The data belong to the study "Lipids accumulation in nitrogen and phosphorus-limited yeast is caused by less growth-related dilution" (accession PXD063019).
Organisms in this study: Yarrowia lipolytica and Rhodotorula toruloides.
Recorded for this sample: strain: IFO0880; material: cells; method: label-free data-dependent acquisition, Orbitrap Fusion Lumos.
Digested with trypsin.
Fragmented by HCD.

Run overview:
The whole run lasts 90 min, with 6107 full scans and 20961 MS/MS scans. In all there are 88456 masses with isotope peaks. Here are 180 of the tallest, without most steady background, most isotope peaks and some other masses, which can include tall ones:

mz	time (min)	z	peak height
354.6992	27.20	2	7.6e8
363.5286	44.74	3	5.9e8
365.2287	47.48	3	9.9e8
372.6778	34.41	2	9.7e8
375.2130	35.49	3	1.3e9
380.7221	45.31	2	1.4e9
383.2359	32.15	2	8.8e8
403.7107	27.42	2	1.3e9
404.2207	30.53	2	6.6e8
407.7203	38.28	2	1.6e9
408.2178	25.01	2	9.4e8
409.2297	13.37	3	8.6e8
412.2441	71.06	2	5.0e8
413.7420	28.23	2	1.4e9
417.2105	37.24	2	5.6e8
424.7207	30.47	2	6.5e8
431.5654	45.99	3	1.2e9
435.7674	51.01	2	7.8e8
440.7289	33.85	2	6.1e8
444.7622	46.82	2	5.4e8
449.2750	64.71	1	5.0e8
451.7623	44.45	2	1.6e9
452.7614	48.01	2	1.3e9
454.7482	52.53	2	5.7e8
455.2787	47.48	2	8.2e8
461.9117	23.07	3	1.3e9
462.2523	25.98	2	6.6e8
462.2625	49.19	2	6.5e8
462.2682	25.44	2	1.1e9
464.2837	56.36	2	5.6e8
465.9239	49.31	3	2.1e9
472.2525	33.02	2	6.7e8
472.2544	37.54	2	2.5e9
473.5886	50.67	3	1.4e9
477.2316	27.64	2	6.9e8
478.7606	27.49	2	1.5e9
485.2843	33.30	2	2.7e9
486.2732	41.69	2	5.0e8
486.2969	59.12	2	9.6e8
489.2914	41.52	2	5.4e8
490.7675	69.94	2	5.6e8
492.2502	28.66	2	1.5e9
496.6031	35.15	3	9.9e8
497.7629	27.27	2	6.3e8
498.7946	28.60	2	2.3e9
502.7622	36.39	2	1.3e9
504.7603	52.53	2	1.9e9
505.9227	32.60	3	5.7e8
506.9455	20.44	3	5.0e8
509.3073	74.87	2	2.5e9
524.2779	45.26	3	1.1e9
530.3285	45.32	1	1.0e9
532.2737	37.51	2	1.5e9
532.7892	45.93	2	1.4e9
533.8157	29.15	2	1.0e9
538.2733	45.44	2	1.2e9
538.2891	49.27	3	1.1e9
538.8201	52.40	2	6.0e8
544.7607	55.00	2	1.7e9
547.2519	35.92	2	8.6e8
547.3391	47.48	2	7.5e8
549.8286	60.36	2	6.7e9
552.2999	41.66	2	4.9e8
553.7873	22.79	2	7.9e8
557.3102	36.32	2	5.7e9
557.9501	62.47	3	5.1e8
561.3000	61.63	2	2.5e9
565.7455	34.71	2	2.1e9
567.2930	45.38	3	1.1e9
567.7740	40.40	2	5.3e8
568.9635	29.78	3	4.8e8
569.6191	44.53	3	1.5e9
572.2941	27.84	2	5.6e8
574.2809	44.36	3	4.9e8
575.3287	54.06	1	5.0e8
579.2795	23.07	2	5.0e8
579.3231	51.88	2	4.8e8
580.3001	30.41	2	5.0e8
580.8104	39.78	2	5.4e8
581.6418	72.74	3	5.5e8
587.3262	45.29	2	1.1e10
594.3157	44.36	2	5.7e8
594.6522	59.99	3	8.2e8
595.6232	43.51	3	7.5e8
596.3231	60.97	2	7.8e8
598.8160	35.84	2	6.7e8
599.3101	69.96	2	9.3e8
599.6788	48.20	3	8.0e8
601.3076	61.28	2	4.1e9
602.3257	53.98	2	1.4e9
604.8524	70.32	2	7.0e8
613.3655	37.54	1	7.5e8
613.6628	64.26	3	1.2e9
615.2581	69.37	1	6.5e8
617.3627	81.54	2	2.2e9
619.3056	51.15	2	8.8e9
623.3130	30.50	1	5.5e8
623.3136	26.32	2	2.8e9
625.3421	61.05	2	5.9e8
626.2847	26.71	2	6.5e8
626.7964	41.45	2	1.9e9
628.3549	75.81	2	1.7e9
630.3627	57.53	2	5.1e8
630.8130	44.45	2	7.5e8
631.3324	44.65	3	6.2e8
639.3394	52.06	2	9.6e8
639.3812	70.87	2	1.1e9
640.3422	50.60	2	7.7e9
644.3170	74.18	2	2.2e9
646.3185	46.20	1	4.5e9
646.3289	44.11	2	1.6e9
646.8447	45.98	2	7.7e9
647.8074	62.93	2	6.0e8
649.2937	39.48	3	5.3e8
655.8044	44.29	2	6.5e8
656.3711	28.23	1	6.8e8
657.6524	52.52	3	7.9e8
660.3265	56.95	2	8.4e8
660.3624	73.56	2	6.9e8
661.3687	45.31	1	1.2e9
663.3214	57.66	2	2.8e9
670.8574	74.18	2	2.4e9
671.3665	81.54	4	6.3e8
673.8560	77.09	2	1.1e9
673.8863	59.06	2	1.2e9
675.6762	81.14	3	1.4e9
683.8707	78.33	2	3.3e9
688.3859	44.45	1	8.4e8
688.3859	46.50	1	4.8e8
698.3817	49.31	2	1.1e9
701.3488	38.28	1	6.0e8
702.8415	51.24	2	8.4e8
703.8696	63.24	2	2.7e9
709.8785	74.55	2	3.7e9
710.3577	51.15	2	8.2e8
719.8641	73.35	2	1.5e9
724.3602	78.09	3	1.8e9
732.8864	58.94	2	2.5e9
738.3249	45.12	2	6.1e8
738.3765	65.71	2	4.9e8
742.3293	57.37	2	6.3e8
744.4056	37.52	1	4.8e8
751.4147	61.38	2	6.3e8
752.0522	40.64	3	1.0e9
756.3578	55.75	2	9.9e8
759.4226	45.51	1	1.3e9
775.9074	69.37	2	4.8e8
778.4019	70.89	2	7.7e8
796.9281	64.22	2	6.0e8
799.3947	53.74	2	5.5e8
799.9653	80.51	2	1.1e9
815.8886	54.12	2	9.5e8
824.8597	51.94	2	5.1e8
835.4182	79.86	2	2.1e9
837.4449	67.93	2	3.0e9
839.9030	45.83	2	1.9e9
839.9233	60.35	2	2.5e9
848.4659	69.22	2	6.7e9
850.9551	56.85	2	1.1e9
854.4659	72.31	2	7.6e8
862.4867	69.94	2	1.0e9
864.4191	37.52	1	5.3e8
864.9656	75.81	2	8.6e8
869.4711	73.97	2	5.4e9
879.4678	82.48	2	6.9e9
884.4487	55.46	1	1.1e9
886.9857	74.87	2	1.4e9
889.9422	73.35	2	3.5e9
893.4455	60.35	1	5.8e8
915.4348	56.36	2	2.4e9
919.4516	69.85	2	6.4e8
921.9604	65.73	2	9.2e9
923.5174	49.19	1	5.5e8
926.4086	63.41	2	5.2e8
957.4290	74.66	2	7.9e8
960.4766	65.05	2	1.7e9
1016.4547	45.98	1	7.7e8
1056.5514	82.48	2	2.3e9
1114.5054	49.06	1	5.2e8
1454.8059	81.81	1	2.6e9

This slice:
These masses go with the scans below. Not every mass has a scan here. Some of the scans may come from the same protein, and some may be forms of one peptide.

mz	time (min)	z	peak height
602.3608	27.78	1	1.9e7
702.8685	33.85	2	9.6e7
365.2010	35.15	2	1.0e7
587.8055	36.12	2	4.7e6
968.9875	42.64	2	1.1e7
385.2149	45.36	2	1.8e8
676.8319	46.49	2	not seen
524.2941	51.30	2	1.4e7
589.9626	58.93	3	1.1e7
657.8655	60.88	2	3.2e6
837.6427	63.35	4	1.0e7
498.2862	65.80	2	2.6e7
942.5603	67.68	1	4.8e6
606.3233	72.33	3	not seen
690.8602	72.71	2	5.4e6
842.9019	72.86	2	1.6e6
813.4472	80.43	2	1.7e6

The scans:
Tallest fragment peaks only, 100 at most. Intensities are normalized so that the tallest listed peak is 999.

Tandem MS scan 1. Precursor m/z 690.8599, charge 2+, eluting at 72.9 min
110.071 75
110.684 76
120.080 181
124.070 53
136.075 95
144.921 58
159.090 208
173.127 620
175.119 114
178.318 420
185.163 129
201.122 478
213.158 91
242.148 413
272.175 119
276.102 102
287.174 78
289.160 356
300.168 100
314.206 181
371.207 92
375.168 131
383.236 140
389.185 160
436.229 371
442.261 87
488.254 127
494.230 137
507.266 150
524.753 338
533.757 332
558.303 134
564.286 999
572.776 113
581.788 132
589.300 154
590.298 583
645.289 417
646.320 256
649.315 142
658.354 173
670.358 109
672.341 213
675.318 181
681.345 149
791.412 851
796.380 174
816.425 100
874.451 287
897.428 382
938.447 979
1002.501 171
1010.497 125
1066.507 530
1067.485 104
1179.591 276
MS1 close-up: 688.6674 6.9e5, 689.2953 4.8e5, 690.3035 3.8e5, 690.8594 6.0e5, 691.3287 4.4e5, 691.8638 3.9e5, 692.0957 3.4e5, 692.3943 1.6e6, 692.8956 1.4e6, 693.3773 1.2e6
Plausible peptides:
1) SILQM(ox)VQGAFGGR via the M+1 peak 0.99
Source protein: BY PROTMAP: gi|342320513|gb|EGU12453.1| Voltage-gated potassium channel beta-2 subunit [Rhodotorula glutinis ATCC 204091] (FGENESH: predicted gene_7.172, A0A0K3CL50)
Fragment assignments: 120.080 = immonium F, 173.127 = a2, 175.119 = y1, 201.122 = b2, 242.148 = LQ internal, 276.102 = QM(ox) internal, 289.160 = y3, 314.206 = b3, 375.168 = QM(ox)V internal, 389.185 = LQM(ox) internal, 436.229 = y4, 442.261 = b4, 488.254 = LQM(ox)V internal, 507.266 = y5, 533.757 = y10^2, 558.303 = y11-CH4SO^2, 564.286 = y6, 581.788 = y11-NH3^2, 589.300 = b5, 590.298 = y11^2, 658.354 = p-CH4SO^2, 670.358 = b6-H2O, 675.318 = y7-NH3, 681.345 = p-H2O^2, 791.412 = y8, 816.425 = b7, 874.451 = y9-CH4SO, 938.447 = y9, 1002.501 = y10-CH4SO, 1066.507 = y10, 1179.591 = y11

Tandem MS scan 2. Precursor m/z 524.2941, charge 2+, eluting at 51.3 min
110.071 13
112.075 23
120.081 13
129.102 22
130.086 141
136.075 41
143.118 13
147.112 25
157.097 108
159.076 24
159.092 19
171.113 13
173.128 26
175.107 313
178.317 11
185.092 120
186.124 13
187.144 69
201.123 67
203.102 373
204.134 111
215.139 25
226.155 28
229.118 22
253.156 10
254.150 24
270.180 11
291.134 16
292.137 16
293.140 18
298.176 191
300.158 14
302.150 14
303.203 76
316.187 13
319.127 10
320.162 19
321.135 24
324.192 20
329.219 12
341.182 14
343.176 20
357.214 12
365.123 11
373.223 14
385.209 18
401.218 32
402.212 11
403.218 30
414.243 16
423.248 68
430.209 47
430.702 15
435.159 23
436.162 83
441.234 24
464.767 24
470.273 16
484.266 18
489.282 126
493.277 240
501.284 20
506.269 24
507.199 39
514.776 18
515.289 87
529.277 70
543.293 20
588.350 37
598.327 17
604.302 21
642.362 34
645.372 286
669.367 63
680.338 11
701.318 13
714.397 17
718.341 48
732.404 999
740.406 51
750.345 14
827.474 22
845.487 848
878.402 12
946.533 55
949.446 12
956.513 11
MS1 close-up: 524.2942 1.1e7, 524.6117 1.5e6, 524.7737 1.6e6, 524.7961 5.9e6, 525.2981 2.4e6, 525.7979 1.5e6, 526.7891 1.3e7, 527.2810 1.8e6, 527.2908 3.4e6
Plausible peptides:
1) TTISGVWVGK 0.99
Source protein: RHTO0S14e05072g1_1 (RHTO0S_14e05072g, A0A061BDT3)
Fragment assignments: 129.102 = y1-H2O, 130.086 = y1-NH3, 147.112 = y1, 157.097 = GV internal, 159.092 = immonium W, 173.128 = IS-CO internal, 175.107 = a2, 185.092 = b2-H2O, 186.124 = y2-H2O, 187.144 = TI-CO internal, 201.123 = IS internal, 203.102 = b2, 204.134 = y2, 215.139 = TI internal, 298.176 = b3-H2O, 303.203 = y3, 316.187 = b3, 343.176 = GVW internal, 357.214 = ISGV internal, 385.209 = b4-H2O, 403.218 = b4, 414.243 = y8-H2O^2, 423.248 = y8^2, 430.209 = SGVW internal, 464.767 = y9-H2O^2, 489.282 = y4, 515.289 = p-H2O^2, 588.350 = y5, 645.372 = y6, 714.397 = y7-H2O, 732.404 = y7, 827.474 = y8-H2O, 845.487 = y8, 946.533 = y9

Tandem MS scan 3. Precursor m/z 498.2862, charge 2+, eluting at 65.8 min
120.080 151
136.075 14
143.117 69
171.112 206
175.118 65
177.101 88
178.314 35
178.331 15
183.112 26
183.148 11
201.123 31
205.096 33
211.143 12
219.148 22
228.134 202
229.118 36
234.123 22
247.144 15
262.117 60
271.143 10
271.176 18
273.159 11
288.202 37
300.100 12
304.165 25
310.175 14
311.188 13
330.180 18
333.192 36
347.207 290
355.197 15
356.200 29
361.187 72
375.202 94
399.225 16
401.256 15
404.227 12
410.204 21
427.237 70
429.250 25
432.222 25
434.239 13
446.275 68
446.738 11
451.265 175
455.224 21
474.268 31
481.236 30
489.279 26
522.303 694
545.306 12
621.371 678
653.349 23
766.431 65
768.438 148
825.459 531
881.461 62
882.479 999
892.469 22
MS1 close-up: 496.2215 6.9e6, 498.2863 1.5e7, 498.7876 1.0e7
Plausible peptides:
1) LGGFVAYLR 0.99
Source protein: BY PROTMAP: gi|472586638|gb|EMS24157.1| U2-associated protein SR140 [Rhodosporidium toruloides NP11] gi|647398047|emb|CDR41640.1| RHTO0S06e03752g1_1 [Rhodosporidium toruloides] (FGENESH: predicted gene_3.336, A0A0K3C8H0)
Fragment assignments: 120.080 = immonium F, 136.075 = immonium Y, 143.117 = a2, 171.112 = b2, 175.118 = y1, 177.101 = GF-CO internal, 205.096 = GF internal, 219.148 = FV-CO internal, 228.134 = b3, 247.144 = FV internal, 262.117 = GGF internal, 271.176 = y2-NH3, 288.202 = y2, 304.165 = GFV internal, 311.188 = y5^2, 347.207 = a4, 361.187 = GGFV internal, 375.202 = b4, 434.239 = y3-NH3, 446.275 = a5, 451.265 = y3, 474.268 = b5, 489.279 = p-H2O^2, 522.303 = y4, 545.306 = b6, 621.371 = y5, 768.438 = y6, 825.459 = y7, 882.479 = y8

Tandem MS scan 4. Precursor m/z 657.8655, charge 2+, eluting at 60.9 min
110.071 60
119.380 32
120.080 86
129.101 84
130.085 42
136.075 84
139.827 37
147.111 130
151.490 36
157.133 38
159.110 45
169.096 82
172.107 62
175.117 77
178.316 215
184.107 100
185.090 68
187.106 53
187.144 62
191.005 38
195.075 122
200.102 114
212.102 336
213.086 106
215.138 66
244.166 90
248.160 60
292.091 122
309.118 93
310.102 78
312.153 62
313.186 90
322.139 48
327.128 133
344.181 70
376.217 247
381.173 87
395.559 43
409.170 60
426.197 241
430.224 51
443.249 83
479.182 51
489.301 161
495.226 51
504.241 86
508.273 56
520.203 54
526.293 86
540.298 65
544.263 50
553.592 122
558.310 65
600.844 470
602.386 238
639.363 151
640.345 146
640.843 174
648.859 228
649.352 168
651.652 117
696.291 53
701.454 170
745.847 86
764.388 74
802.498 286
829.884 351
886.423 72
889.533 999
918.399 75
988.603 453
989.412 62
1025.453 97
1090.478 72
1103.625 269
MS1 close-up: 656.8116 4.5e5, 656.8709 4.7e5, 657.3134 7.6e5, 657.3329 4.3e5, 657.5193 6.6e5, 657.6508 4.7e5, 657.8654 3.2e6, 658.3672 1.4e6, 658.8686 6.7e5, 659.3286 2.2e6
Plausible peptides:
1) NPN(deam)VSTVILGATK 0.99
Source protein: BY PROTMAP: gi|342320513|gb|EGU12453.1| Voltage-gated potassium channel beta-2 subunit [Rhodotorula glutinis ATCC 204091] (FGENESH: predicted gene_7.172, A0A0K3CL50)
Fragment assignments: 129.101 = y1-H2O, 130.085 = y1-NH3, 147.111 = y1, 169.096 = VS-H2O internal, 184.107 = a2, 185.090 = PN(deam)-CO internal, 187.106 = VS internal, 195.075 = b2-NH3, 212.102 = b2, 213.086 = PN(deam) internal, 248.160 = y2, 309.118 = b3-H2O, 310.102 = b3-NH3, 312.153 = PN(deam)V internal, 327.128 = b3, 376.217 = y4, 409.170 = b4-NH3, 426.197 = b4, 489.301 = y5, 600.844 = y12^2, 602.386 = y6, 648.859 = p-H2O^2, 649.352 = p-NH3^2, 701.454 = y7, 802.498 = y8, 889.533 = y9, 988.603 = y10, 1103.625 = y11

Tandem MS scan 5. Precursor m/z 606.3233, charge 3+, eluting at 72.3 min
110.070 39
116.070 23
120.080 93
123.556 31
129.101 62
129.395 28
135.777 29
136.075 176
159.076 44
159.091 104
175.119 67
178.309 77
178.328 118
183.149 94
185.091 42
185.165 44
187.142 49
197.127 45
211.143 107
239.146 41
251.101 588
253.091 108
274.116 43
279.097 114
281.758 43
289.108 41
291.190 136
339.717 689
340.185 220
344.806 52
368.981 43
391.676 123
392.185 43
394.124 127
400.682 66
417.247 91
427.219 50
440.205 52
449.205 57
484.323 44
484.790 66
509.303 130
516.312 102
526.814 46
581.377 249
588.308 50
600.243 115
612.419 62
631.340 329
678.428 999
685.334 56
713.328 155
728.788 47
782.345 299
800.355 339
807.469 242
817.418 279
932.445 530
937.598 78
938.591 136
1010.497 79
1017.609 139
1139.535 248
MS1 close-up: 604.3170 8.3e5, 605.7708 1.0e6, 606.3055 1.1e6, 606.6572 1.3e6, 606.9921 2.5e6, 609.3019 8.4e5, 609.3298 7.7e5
Plausible peptides:
1) HDPSYLSPLEPPVLPR 0.99
Source protein: BY PROTMAP: gi|472587890|gb|EMS25386.1| transcriptional regulator Ngg1 [Rhodosporidium toruloides NP11] gi|647401606|emb|CDR47968.1| RHTO0S15e04324g1_1 [Rhodosporidium toruloides] (FGENESH: predicted gene_7.360, A0A0K3CEG7)
Fragment assignments: 110.070 = immonium H, 136.075 = immonium Y, 175.119 = y1, 183.149 = PL-CO internal, 185.091 = PS internal, 197.127 = PV internal, 211.143 = PL internal, 251.101 = SY internal, 253.091 = b2, 291.190 = y5^2, 339.717 = y6^2, 340.185 = PLE internal, 391.676 = b7-H2O^2, 400.682 = b7^2, 427.219 = SPLE internal, 440.205 = b8-H2O^2, 449.205 = b8^2, 484.323 = y4, 509.303 = y9^2, 581.377 = y5, 600.243 = b5, 678.428 = y6, 713.328 = b6, 782.345 = b7-H2O, 800.355 = b7, 807.469 = y7, 1010.497 = b9, 1017.609 = y9, 1139.535 = b10

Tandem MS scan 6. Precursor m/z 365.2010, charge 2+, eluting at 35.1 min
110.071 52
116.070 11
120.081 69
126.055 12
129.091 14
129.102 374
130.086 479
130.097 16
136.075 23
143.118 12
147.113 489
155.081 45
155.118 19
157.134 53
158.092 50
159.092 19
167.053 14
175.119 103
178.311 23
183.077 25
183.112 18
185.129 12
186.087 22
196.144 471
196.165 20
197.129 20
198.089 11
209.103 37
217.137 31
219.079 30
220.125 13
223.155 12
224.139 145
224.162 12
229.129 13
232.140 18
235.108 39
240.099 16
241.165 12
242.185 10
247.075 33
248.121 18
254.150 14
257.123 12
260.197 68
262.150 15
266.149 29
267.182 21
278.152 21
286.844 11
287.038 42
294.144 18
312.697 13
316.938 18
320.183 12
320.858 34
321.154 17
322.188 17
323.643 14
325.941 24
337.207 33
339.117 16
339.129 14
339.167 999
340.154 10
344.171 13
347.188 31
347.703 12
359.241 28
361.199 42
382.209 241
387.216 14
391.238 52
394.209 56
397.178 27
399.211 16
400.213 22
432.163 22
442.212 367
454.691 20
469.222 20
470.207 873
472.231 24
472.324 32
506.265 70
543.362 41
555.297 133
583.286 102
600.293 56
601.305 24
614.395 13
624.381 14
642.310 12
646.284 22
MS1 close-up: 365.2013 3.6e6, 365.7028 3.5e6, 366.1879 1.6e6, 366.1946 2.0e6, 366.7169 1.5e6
Plausible peptides: no peptide assigned

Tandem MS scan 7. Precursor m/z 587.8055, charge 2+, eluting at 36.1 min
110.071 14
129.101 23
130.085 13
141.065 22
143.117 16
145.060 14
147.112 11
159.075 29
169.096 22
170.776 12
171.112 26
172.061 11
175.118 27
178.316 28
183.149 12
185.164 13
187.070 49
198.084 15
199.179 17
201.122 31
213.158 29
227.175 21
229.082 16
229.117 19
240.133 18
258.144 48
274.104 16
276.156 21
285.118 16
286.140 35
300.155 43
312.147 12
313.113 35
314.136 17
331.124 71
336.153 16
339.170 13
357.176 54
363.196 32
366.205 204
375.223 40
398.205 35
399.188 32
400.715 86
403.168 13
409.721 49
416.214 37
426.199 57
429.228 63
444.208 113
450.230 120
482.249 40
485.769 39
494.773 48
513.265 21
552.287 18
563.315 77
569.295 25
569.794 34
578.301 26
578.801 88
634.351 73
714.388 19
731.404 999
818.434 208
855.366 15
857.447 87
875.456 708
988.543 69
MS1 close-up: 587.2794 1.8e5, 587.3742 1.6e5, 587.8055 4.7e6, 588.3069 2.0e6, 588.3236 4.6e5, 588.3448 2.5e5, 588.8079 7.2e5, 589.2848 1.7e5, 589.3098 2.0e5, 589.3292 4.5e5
Plausible peptides:
1) ADIGSPALSSTR 0.99
Source protein: Proteophosphoglycan ppg4 (FGENESH: predicted gene_1.680, A0A0K3C593)
Fragment assignments: 143.117 = IG-CO internal, 145.060 = GS internal, 159.075 = a2, 169.096 = PA internal, 171.112 = IG internal, 175.118 = y1, 187.070 = b2, 201.122 = LS internal, 229.117 = DI internal, 240.133 = IGS-H2O internal, 258.144 = IGS internal, 286.140 = DIG internal, 300.155 = b3, 339.170 = b4-H2O, 357.176 = b4, 363.196 = y3, 366.205 = y7^2, 400.715 = y8-H2O^2, 409.721 = y8^2, 416.214 = a5, 426.199 = b5-H2O, 429.228 = y9-H2O^2, 444.208 = b5, 450.230 = y4, 485.769 = y10-H2O^2, 494.773 = y10^2, 552.287 = y11^2, 563.315 = y5, 578.801 = p-H2O^2, 634.351 = y6, 731.404 = y7, 818.434 = y8, 857.447 = y9-H2O, 875.456 = y9, 988.543 = y10

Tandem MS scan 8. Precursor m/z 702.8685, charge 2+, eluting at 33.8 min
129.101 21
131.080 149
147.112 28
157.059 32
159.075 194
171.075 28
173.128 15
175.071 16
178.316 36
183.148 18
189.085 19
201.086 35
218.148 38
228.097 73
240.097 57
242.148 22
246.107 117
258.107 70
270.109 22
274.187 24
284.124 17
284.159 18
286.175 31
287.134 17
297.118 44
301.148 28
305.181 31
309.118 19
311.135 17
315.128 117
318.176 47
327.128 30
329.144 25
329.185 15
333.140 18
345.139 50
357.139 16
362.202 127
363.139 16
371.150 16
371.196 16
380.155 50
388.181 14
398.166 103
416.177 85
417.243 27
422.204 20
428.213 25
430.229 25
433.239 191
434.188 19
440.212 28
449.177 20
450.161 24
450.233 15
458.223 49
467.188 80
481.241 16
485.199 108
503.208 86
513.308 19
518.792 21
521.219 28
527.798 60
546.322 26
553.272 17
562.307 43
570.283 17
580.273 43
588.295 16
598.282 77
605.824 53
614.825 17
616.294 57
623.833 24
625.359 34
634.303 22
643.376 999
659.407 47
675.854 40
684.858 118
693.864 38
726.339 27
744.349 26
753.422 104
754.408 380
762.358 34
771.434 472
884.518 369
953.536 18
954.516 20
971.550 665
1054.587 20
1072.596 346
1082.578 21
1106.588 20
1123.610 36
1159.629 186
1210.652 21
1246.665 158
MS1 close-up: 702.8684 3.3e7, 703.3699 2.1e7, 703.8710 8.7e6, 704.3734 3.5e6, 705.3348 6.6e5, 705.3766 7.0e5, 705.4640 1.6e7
Plausible peptides:
1) SASSTSIQPIAGSAK 0.99
Source protein: SUI1 domain-containing protein (FGENESH: predicted gene_13.81, A0A0K3CPL3)
Fragment assignments: 129.101 = y1-H2O, 131.080 = a2, 147.112 = y1, 157.059 = SS-H2O internal, 159.075 = b2, 171.075 = ST-H2O internal, 175.071 = SS internal, 189.085 = ST internal, 218.148 = y2, 228.097 = b3-H2O, 242.148 = IQ internal, 246.107 = b3, 287.134 = AGSA internal, 305.181 = y3, 315.128 = b4-H2O, 333.140 = b4, 362.202 = y4, 416.177 = b5-H2O, 430.229 = TSIQ internal, 433.239 = y5, 434.188 = b5, 503.208 = b6-H2O, 521.219 = b6, 527.798 = y11-H2O^2, 546.322 = y6, 614.825 = y13-H2O^2, 616.294 = b7-H2O, 623.833 = y13^2, 625.359 = y7-H2O, 634.303 = b7, 643.376 = y7, 693.864 = p-H2O^2, 744.349 = b8-H2O, 753.422 = y8-H2O, 754.408 = y8-NH3, 762.358 = b8, 771.434 = y8, 884.518 = y9, 953.536 = y10-H2O, 954.516 = y10-NH3, 971.550 = y10, 1054.587 = y11-H2O, 1072.596 = y11, 1159.629 = y12, 1246.665 = y13

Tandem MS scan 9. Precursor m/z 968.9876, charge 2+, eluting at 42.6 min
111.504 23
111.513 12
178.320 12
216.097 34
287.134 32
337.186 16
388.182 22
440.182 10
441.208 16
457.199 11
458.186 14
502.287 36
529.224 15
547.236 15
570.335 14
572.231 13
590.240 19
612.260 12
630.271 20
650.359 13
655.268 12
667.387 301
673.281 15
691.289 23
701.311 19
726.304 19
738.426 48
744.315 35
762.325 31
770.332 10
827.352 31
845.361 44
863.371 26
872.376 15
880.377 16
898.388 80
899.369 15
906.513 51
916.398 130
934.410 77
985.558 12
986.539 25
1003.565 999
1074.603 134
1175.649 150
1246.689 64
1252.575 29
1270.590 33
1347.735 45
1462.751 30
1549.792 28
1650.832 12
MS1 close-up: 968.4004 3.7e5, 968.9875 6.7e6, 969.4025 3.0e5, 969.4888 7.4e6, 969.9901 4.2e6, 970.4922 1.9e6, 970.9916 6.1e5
Plausible peptides:
1) SQATSDTATAPPAAPPALNR 0.99
Source protein: HCNGP-like protein-domain containing protein (AAT19DRAFT_11821, A0A2S9ZVN6)
Fragment assignments: 216.097 = b2, 287.134 = b3, 337.186 = APPA internal, 388.182 = b4, 457.199 = b5-H2O, 458.186 = b5-NH3, 502.287 = y10^2, 570.335 = y5, 572.231 = b6-H2O, 590.240 = b6, 650.359 = y6-NH3, 667.387 = y6, 673.281 = b7-H2O, 691.289 = b7, 738.426 = y7, 744.315 = b8-H2O, 762.325 = b8, 845.361 = b9-H2O, 863.371 = b9, 906.513 = y9, 916.398 = b10-H2O, 934.410 = b10, 986.539 = y10-NH3, 1003.565 = y10, 1074.603 = y11, 1175.649 = y12, 1246.689 = y13, 1252.575 = b14-H2O, 1270.590 = b14, 1347.735 = y14, 1462.751 = y15, 1549.792 = y16, 1650.832 = y17

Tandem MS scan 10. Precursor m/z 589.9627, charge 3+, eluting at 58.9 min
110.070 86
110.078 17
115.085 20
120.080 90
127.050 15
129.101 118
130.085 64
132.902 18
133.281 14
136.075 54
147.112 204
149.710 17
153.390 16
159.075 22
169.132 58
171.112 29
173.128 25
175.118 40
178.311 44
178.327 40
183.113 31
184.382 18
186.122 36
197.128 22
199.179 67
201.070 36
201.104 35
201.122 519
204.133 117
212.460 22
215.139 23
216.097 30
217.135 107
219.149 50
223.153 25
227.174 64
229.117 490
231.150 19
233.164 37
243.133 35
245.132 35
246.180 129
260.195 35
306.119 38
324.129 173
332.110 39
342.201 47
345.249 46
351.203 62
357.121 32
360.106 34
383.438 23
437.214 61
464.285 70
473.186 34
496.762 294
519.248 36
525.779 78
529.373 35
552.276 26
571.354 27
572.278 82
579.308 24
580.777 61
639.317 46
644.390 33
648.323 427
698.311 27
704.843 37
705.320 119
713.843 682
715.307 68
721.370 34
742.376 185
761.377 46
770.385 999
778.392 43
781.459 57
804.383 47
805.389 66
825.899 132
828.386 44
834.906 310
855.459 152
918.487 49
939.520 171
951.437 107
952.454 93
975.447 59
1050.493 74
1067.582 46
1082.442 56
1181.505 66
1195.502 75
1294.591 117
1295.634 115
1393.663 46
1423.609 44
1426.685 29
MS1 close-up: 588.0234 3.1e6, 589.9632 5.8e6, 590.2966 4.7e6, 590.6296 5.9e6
Plausible peptides:
1) VEIMC(nem)QGTHDALVVK 0.99
Source protein: SUI1 domain-containing protein (FGENESH: predicted gene_13.81, A0A0K3CPL3)
Fragment assignments: 110.070 = immonium H, 129.101 = y1-H2O, 130.085 = y1-NH3, 147.112 = y1, 159.075 = GT internal, 173.128 = y3^2, 201.122 = a2, 215.139 = EI-CO internal, 217.135 = IM-CO internal, 229.117 = b2, 243.133 = EI internal, 245.132 = IM internal, 246.180 = y2, 324.129 = HDA internal, 332.110 = MC(nem)-CO internal, 342.201 = b3, 345.249 = y3, 357.121 = C(nem)Q internal, 360.106 = MC(nem) internal, 437.214 = HDAL internal, 473.186 = IMC(nem) internal, 525.779 = y10-NH3^2, 529.373 = y5, 639.317 = y11-H2O^2, 644.390 = y6, 648.323 = y11^2, 704.843 = y12-H2O^2, 705.320 = y12-NH3^2, 713.843 = y12^2, 761.377 = y13-H2O^2, 770.385 = y13^2, 781.459 = y7, 825.899 = y14-H2O^2, 834.906 = y14^2, 939.520 = y9, 1067.582 = y10, 1295.634 = y11, 1423.609 = b12, 1426.685 = y12

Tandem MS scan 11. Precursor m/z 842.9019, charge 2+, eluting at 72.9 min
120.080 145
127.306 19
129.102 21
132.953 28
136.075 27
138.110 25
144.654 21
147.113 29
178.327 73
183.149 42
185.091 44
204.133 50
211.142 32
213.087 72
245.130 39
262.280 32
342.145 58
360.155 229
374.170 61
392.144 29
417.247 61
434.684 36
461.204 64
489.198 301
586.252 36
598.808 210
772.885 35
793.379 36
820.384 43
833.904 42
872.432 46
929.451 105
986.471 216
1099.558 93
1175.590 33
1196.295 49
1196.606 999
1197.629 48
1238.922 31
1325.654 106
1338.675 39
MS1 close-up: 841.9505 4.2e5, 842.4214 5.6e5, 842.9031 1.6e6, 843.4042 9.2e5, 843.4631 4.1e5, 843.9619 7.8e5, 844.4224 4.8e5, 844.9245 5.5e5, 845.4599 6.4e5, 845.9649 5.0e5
Plausible peptides:
1) DPFEPLGGGAC(nem)VGGVGK 0.99
Source protein: Proteophosphoglycan ppg4 (FGENESH: predicted gene_1.680, A0A0K3C593)
Fragment assignments: 120.080 = immonium F, 129.102 = y1-H2O, 147.113 = y1, 183.149 = PL-CO internal, 185.091 = a2, 204.133 = y2, 211.142 = PL internal, 213.087 = b2, 245.130 = PF internal, 342.145 = b3-H2O, 360.155 = b3, 374.170 = PFE internal, 417.247 = y5, 461.204 = a4, 489.198 = b4, 586.252 = b5, 598.808 = y13^2, 833.904 = p-H2O^2, 872.432 = y9, 929.451 = y10, 986.471 = y11, 1099.558 = y12, 1196.606 = y13, 1325.654 = y14

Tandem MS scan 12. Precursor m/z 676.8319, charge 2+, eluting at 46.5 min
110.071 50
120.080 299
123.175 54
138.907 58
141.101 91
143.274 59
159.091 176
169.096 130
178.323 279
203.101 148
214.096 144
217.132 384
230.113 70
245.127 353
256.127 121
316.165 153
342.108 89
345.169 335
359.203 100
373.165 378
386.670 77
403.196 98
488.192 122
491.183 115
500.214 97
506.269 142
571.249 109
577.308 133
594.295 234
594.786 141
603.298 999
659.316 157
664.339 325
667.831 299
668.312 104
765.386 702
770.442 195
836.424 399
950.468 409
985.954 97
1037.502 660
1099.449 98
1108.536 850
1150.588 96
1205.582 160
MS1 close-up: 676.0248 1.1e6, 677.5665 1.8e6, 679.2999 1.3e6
Plausible peptides:
1) FPASNATSAFRPS 0.99
Source protein: Proteophosphoglycan ppg4 (FGENESH: predicted gene_1.680, A0A0K3C593)
Fragment assignments: 120.080 = immonium F, 141.101 = PA-CO internal, 169.096 = PA internal, 203.101 = y2, 217.132 = a2, 245.127 = b2, 256.127 = PAS internal, 316.165 = b3, 359.203 = y3, 403.196 = b4, 500.214 = b5-NH3, 506.269 = y4, 571.249 = b6-NH3, 577.308 = y5, 594.295 = y12-H2O^2, 594.786 = y12-NH3^2, 603.298 = y12^2, 664.339 = y6, 667.831 = p-H2O^2, 668.312 = p-NH3^2, 765.386 = y7, 836.424 = y8, 950.468 = y9, 1037.502 = y10, 1108.536 = y11, 1205.582 = y12

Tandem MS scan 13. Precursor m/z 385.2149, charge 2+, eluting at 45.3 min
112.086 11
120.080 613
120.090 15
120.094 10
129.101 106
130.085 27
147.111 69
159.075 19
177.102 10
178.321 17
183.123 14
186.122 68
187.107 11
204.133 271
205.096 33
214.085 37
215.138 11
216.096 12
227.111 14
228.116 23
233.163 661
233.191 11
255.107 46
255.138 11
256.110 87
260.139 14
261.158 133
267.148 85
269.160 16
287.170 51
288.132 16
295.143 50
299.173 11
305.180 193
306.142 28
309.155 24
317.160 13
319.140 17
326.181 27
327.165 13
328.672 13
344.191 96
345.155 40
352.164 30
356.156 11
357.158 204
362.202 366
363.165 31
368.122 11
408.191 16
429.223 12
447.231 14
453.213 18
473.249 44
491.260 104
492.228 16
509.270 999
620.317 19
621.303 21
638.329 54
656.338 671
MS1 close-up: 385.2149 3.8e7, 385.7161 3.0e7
Plausible peptides:
1) IFFGTGK 0.99
Source protein: BY PROTMAP: gi|342320513|gb|EGU12453.1| Voltage-gated potassium channel beta-2 subunit [Rhodotorula glutinis ATCC 204091] (FGENESH: predicted gene_7.172, A0A0K3CL50)
Fragment assignments: 120.080 = immonium F, 129.101 = y1-H2O, 130.085 = y1-NH3, 147.111 = y1, 159.075 = GT internal, 177.102 = FG-CO internal, 186.122 = y2-H2O, 187.107 = y2-NH3, 204.133 = y2, 205.096 = FG internal, 216.096 = GTG internal, 233.163 = a2, 255.138 = y5^2, 261.158 = b2, 267.148 = FF-CO internal, 287.170 = y3-H2O, 288.132 = FGT-H2O internal, 295.143 = FF internal, 305.180 = y3, 306.142 = FGT internal, 328.672 = y6^2, 344.191 = y4-H2O, 352.164 = FFG internal, 362.202 = y4, 363.165 = FGTG internal, 453.213 = FFGT internal, 491.260 = y5-H2O, 509.270 = y5, 638.329 = y6-H2O, 656.338 = y6

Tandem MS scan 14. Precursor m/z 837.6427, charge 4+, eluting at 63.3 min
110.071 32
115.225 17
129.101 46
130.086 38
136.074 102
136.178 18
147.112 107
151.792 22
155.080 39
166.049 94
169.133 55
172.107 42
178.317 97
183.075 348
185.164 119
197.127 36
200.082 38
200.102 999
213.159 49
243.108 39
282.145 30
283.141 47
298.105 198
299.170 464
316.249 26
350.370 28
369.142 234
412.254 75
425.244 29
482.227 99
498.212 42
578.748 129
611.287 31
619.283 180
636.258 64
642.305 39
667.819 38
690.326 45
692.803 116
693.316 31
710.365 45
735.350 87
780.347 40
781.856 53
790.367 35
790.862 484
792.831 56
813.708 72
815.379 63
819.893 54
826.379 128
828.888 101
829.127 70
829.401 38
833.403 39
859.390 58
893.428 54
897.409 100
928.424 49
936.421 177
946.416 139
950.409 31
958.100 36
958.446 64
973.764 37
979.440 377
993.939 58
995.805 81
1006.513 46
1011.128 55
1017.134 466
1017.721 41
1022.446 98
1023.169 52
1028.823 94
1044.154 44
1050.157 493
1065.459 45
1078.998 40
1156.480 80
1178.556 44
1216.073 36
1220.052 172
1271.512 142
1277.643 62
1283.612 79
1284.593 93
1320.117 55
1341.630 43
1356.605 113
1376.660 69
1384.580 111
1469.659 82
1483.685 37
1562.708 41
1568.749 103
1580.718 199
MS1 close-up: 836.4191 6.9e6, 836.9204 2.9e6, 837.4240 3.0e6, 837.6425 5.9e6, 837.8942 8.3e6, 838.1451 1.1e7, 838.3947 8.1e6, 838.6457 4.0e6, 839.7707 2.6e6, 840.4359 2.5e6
Plausible peptides: not identified

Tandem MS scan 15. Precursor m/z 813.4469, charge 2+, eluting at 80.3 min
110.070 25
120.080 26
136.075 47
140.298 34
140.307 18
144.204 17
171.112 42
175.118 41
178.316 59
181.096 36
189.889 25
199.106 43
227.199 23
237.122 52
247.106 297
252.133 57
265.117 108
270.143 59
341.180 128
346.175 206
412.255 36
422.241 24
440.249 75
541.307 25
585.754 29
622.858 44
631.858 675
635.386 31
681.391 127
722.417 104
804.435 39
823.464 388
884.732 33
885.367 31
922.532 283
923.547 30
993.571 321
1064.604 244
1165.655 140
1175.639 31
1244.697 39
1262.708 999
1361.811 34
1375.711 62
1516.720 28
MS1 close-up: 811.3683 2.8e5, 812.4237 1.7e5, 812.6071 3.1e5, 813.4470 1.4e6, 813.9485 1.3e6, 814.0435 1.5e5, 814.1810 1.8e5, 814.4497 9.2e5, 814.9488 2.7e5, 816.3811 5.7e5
Plausible peptides:
1) YTVPTAAVTSSFLLR 0.99
Source protein: Proteophosphoglycan ppg4 (FGENESH: predicted gene_1.680, A0A0K3C593)
Fragment assignments: 120.080 = immonium F, 136.075 = immonium Y, 171.112 = AV internal, 175.118 = y1, 181.096 = PT-H2O internal, 199.106 = PT internal, 237.122 = a2, 247.106 = b2-H2O, 252.133 = PTA-H2O internal, 265.117 = b2, 270.143 = PTA internal, 341.180 = PTAA internal, 346.175 = b3-H2O, 440.249 = PTAAV internal, 631.858 = y12^2, 635.386 = y5, 681.391 = y13^2, 722.417 = y6, 804.435 = p-H2O^2, 823.464 = y7, 922.532 = y8, 993.571 = y9, 1064.604 = y10, 1165.655 = y11, 1244.697 = y12-H2O, 1262.708 = y12

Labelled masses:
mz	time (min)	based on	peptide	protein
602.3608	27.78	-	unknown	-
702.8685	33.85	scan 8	SASSTSIQPIAGSAK	SUI1 domain-containing protein (A0A0K3CPL3)
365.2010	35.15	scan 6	unknown	-
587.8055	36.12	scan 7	ADIGSPALSSTR	Proteophosphoglycan ppg4 (A0A0K3C593)
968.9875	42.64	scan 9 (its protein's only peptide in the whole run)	SQATSDTATAPPAAPPALNR	HCNGP-like protein-domain containing protein (A0A2S9ZVN6) (rests on one peptide)
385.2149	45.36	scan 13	IFFGTGK	BY PROTMAP: gi|342320513|gb|EGU12453.1| Voltage-gated potassium channel beta-2 subunit [Rhodotorula glutinis ATCC 204091] (A0A0K3CL50)
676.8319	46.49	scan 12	FPASNATSAFRPS	Proteophosphoglycan ppg4 (A0A0K3C593)
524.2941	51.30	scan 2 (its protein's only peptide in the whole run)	TTISGVWVGK	RHTO0S14e05072g1_1 (A0A061BDT3) (rests on one peptide)
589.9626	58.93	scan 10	VEIMC(nem)QGTHDALVVK	SUI1 domain-containing protein (A0A0K3CPL3)
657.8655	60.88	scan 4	NPN(deam)VSTVILGATK	BY PROTMAP: gi|342320513|gb|EGU12453.1| Voltage-gated potassium channel beta-2 subunit [Rhodotorula glutinis ATCC 204091] (A0A0K3CL50)
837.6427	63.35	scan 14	unknown	-
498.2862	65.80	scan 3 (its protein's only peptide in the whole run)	LGGFVAYLR	BY PROTMAP: gi|472586638|gb|EMS24157.1| U2-associated protein SR140 [Rhodosporidium toruloides NP11] gi|647398047|emb|CDR41640.1| RHTO0S06e03752g1_1 [Rhodosporidium toruloides] (A0A0K3C8H0) (rests on one peptide)
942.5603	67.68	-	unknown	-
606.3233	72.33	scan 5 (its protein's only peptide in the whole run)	HDPSYLSPLEPPVLPR	BY PROTMAP: gi|472587890|gb|EMS25386.1| transcriptional regulator Ngg1 [Rhodosporidium toruloides NP11] gi|647401606|emb|CDR47968.1| RHTO0S15e04324g1_1 [Rhodosporidium toruloides] (A0A0K3CEG7) (rests on one peptide)
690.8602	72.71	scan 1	SILQM(ox)VQGAFGGR via the M+1 peak	BY PROTMAP: gi|342320513|gb|EGU12453.1| Voltage-gated potassium channel beta-2 subunit [Rhodotorula glutinis ATCC 204091] (A0A0K3CL50)
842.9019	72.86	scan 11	DPFEPLGGGAC(nem)VGGVGK	Proteophosphoglycan ppg4 (A0A0K3C593)
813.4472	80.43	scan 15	YTVPTAAVTSSFLLR	Proteophosphoglycan ppg4 (A0A0K3C593)

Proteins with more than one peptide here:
- Scans 1, 4 and 13: 3 peptides of BY PROTMAP: gi|342320513|gb|EGU12453.1| Voltage-gated potassium channel beta-2 subunit [Rhodotorula glutinis ATCC 204091] (FGENESH: predicted gene_7.172, A0A0K3CL50). These scans cover residues 122-134, 194-200 and 393-405 of its 447 residues.
- Scans 7, 11, 12 and 15: 4 peptides of Proteophosphoglycan ppg4 (FGENESH: predicted gene_1.680, A0A0K3C593). These scans cover residues 520-532, 759-775, 970-981 and 1246-1260 of its 1819 residues.
- Scans 8 and 10: 2 peptides of SUI1 domain-containing protein (FGENESH: predicted gene_13.81, A0A0K3CPL3). These scans cover residues 567-581 and 588-602 of its 623 residues.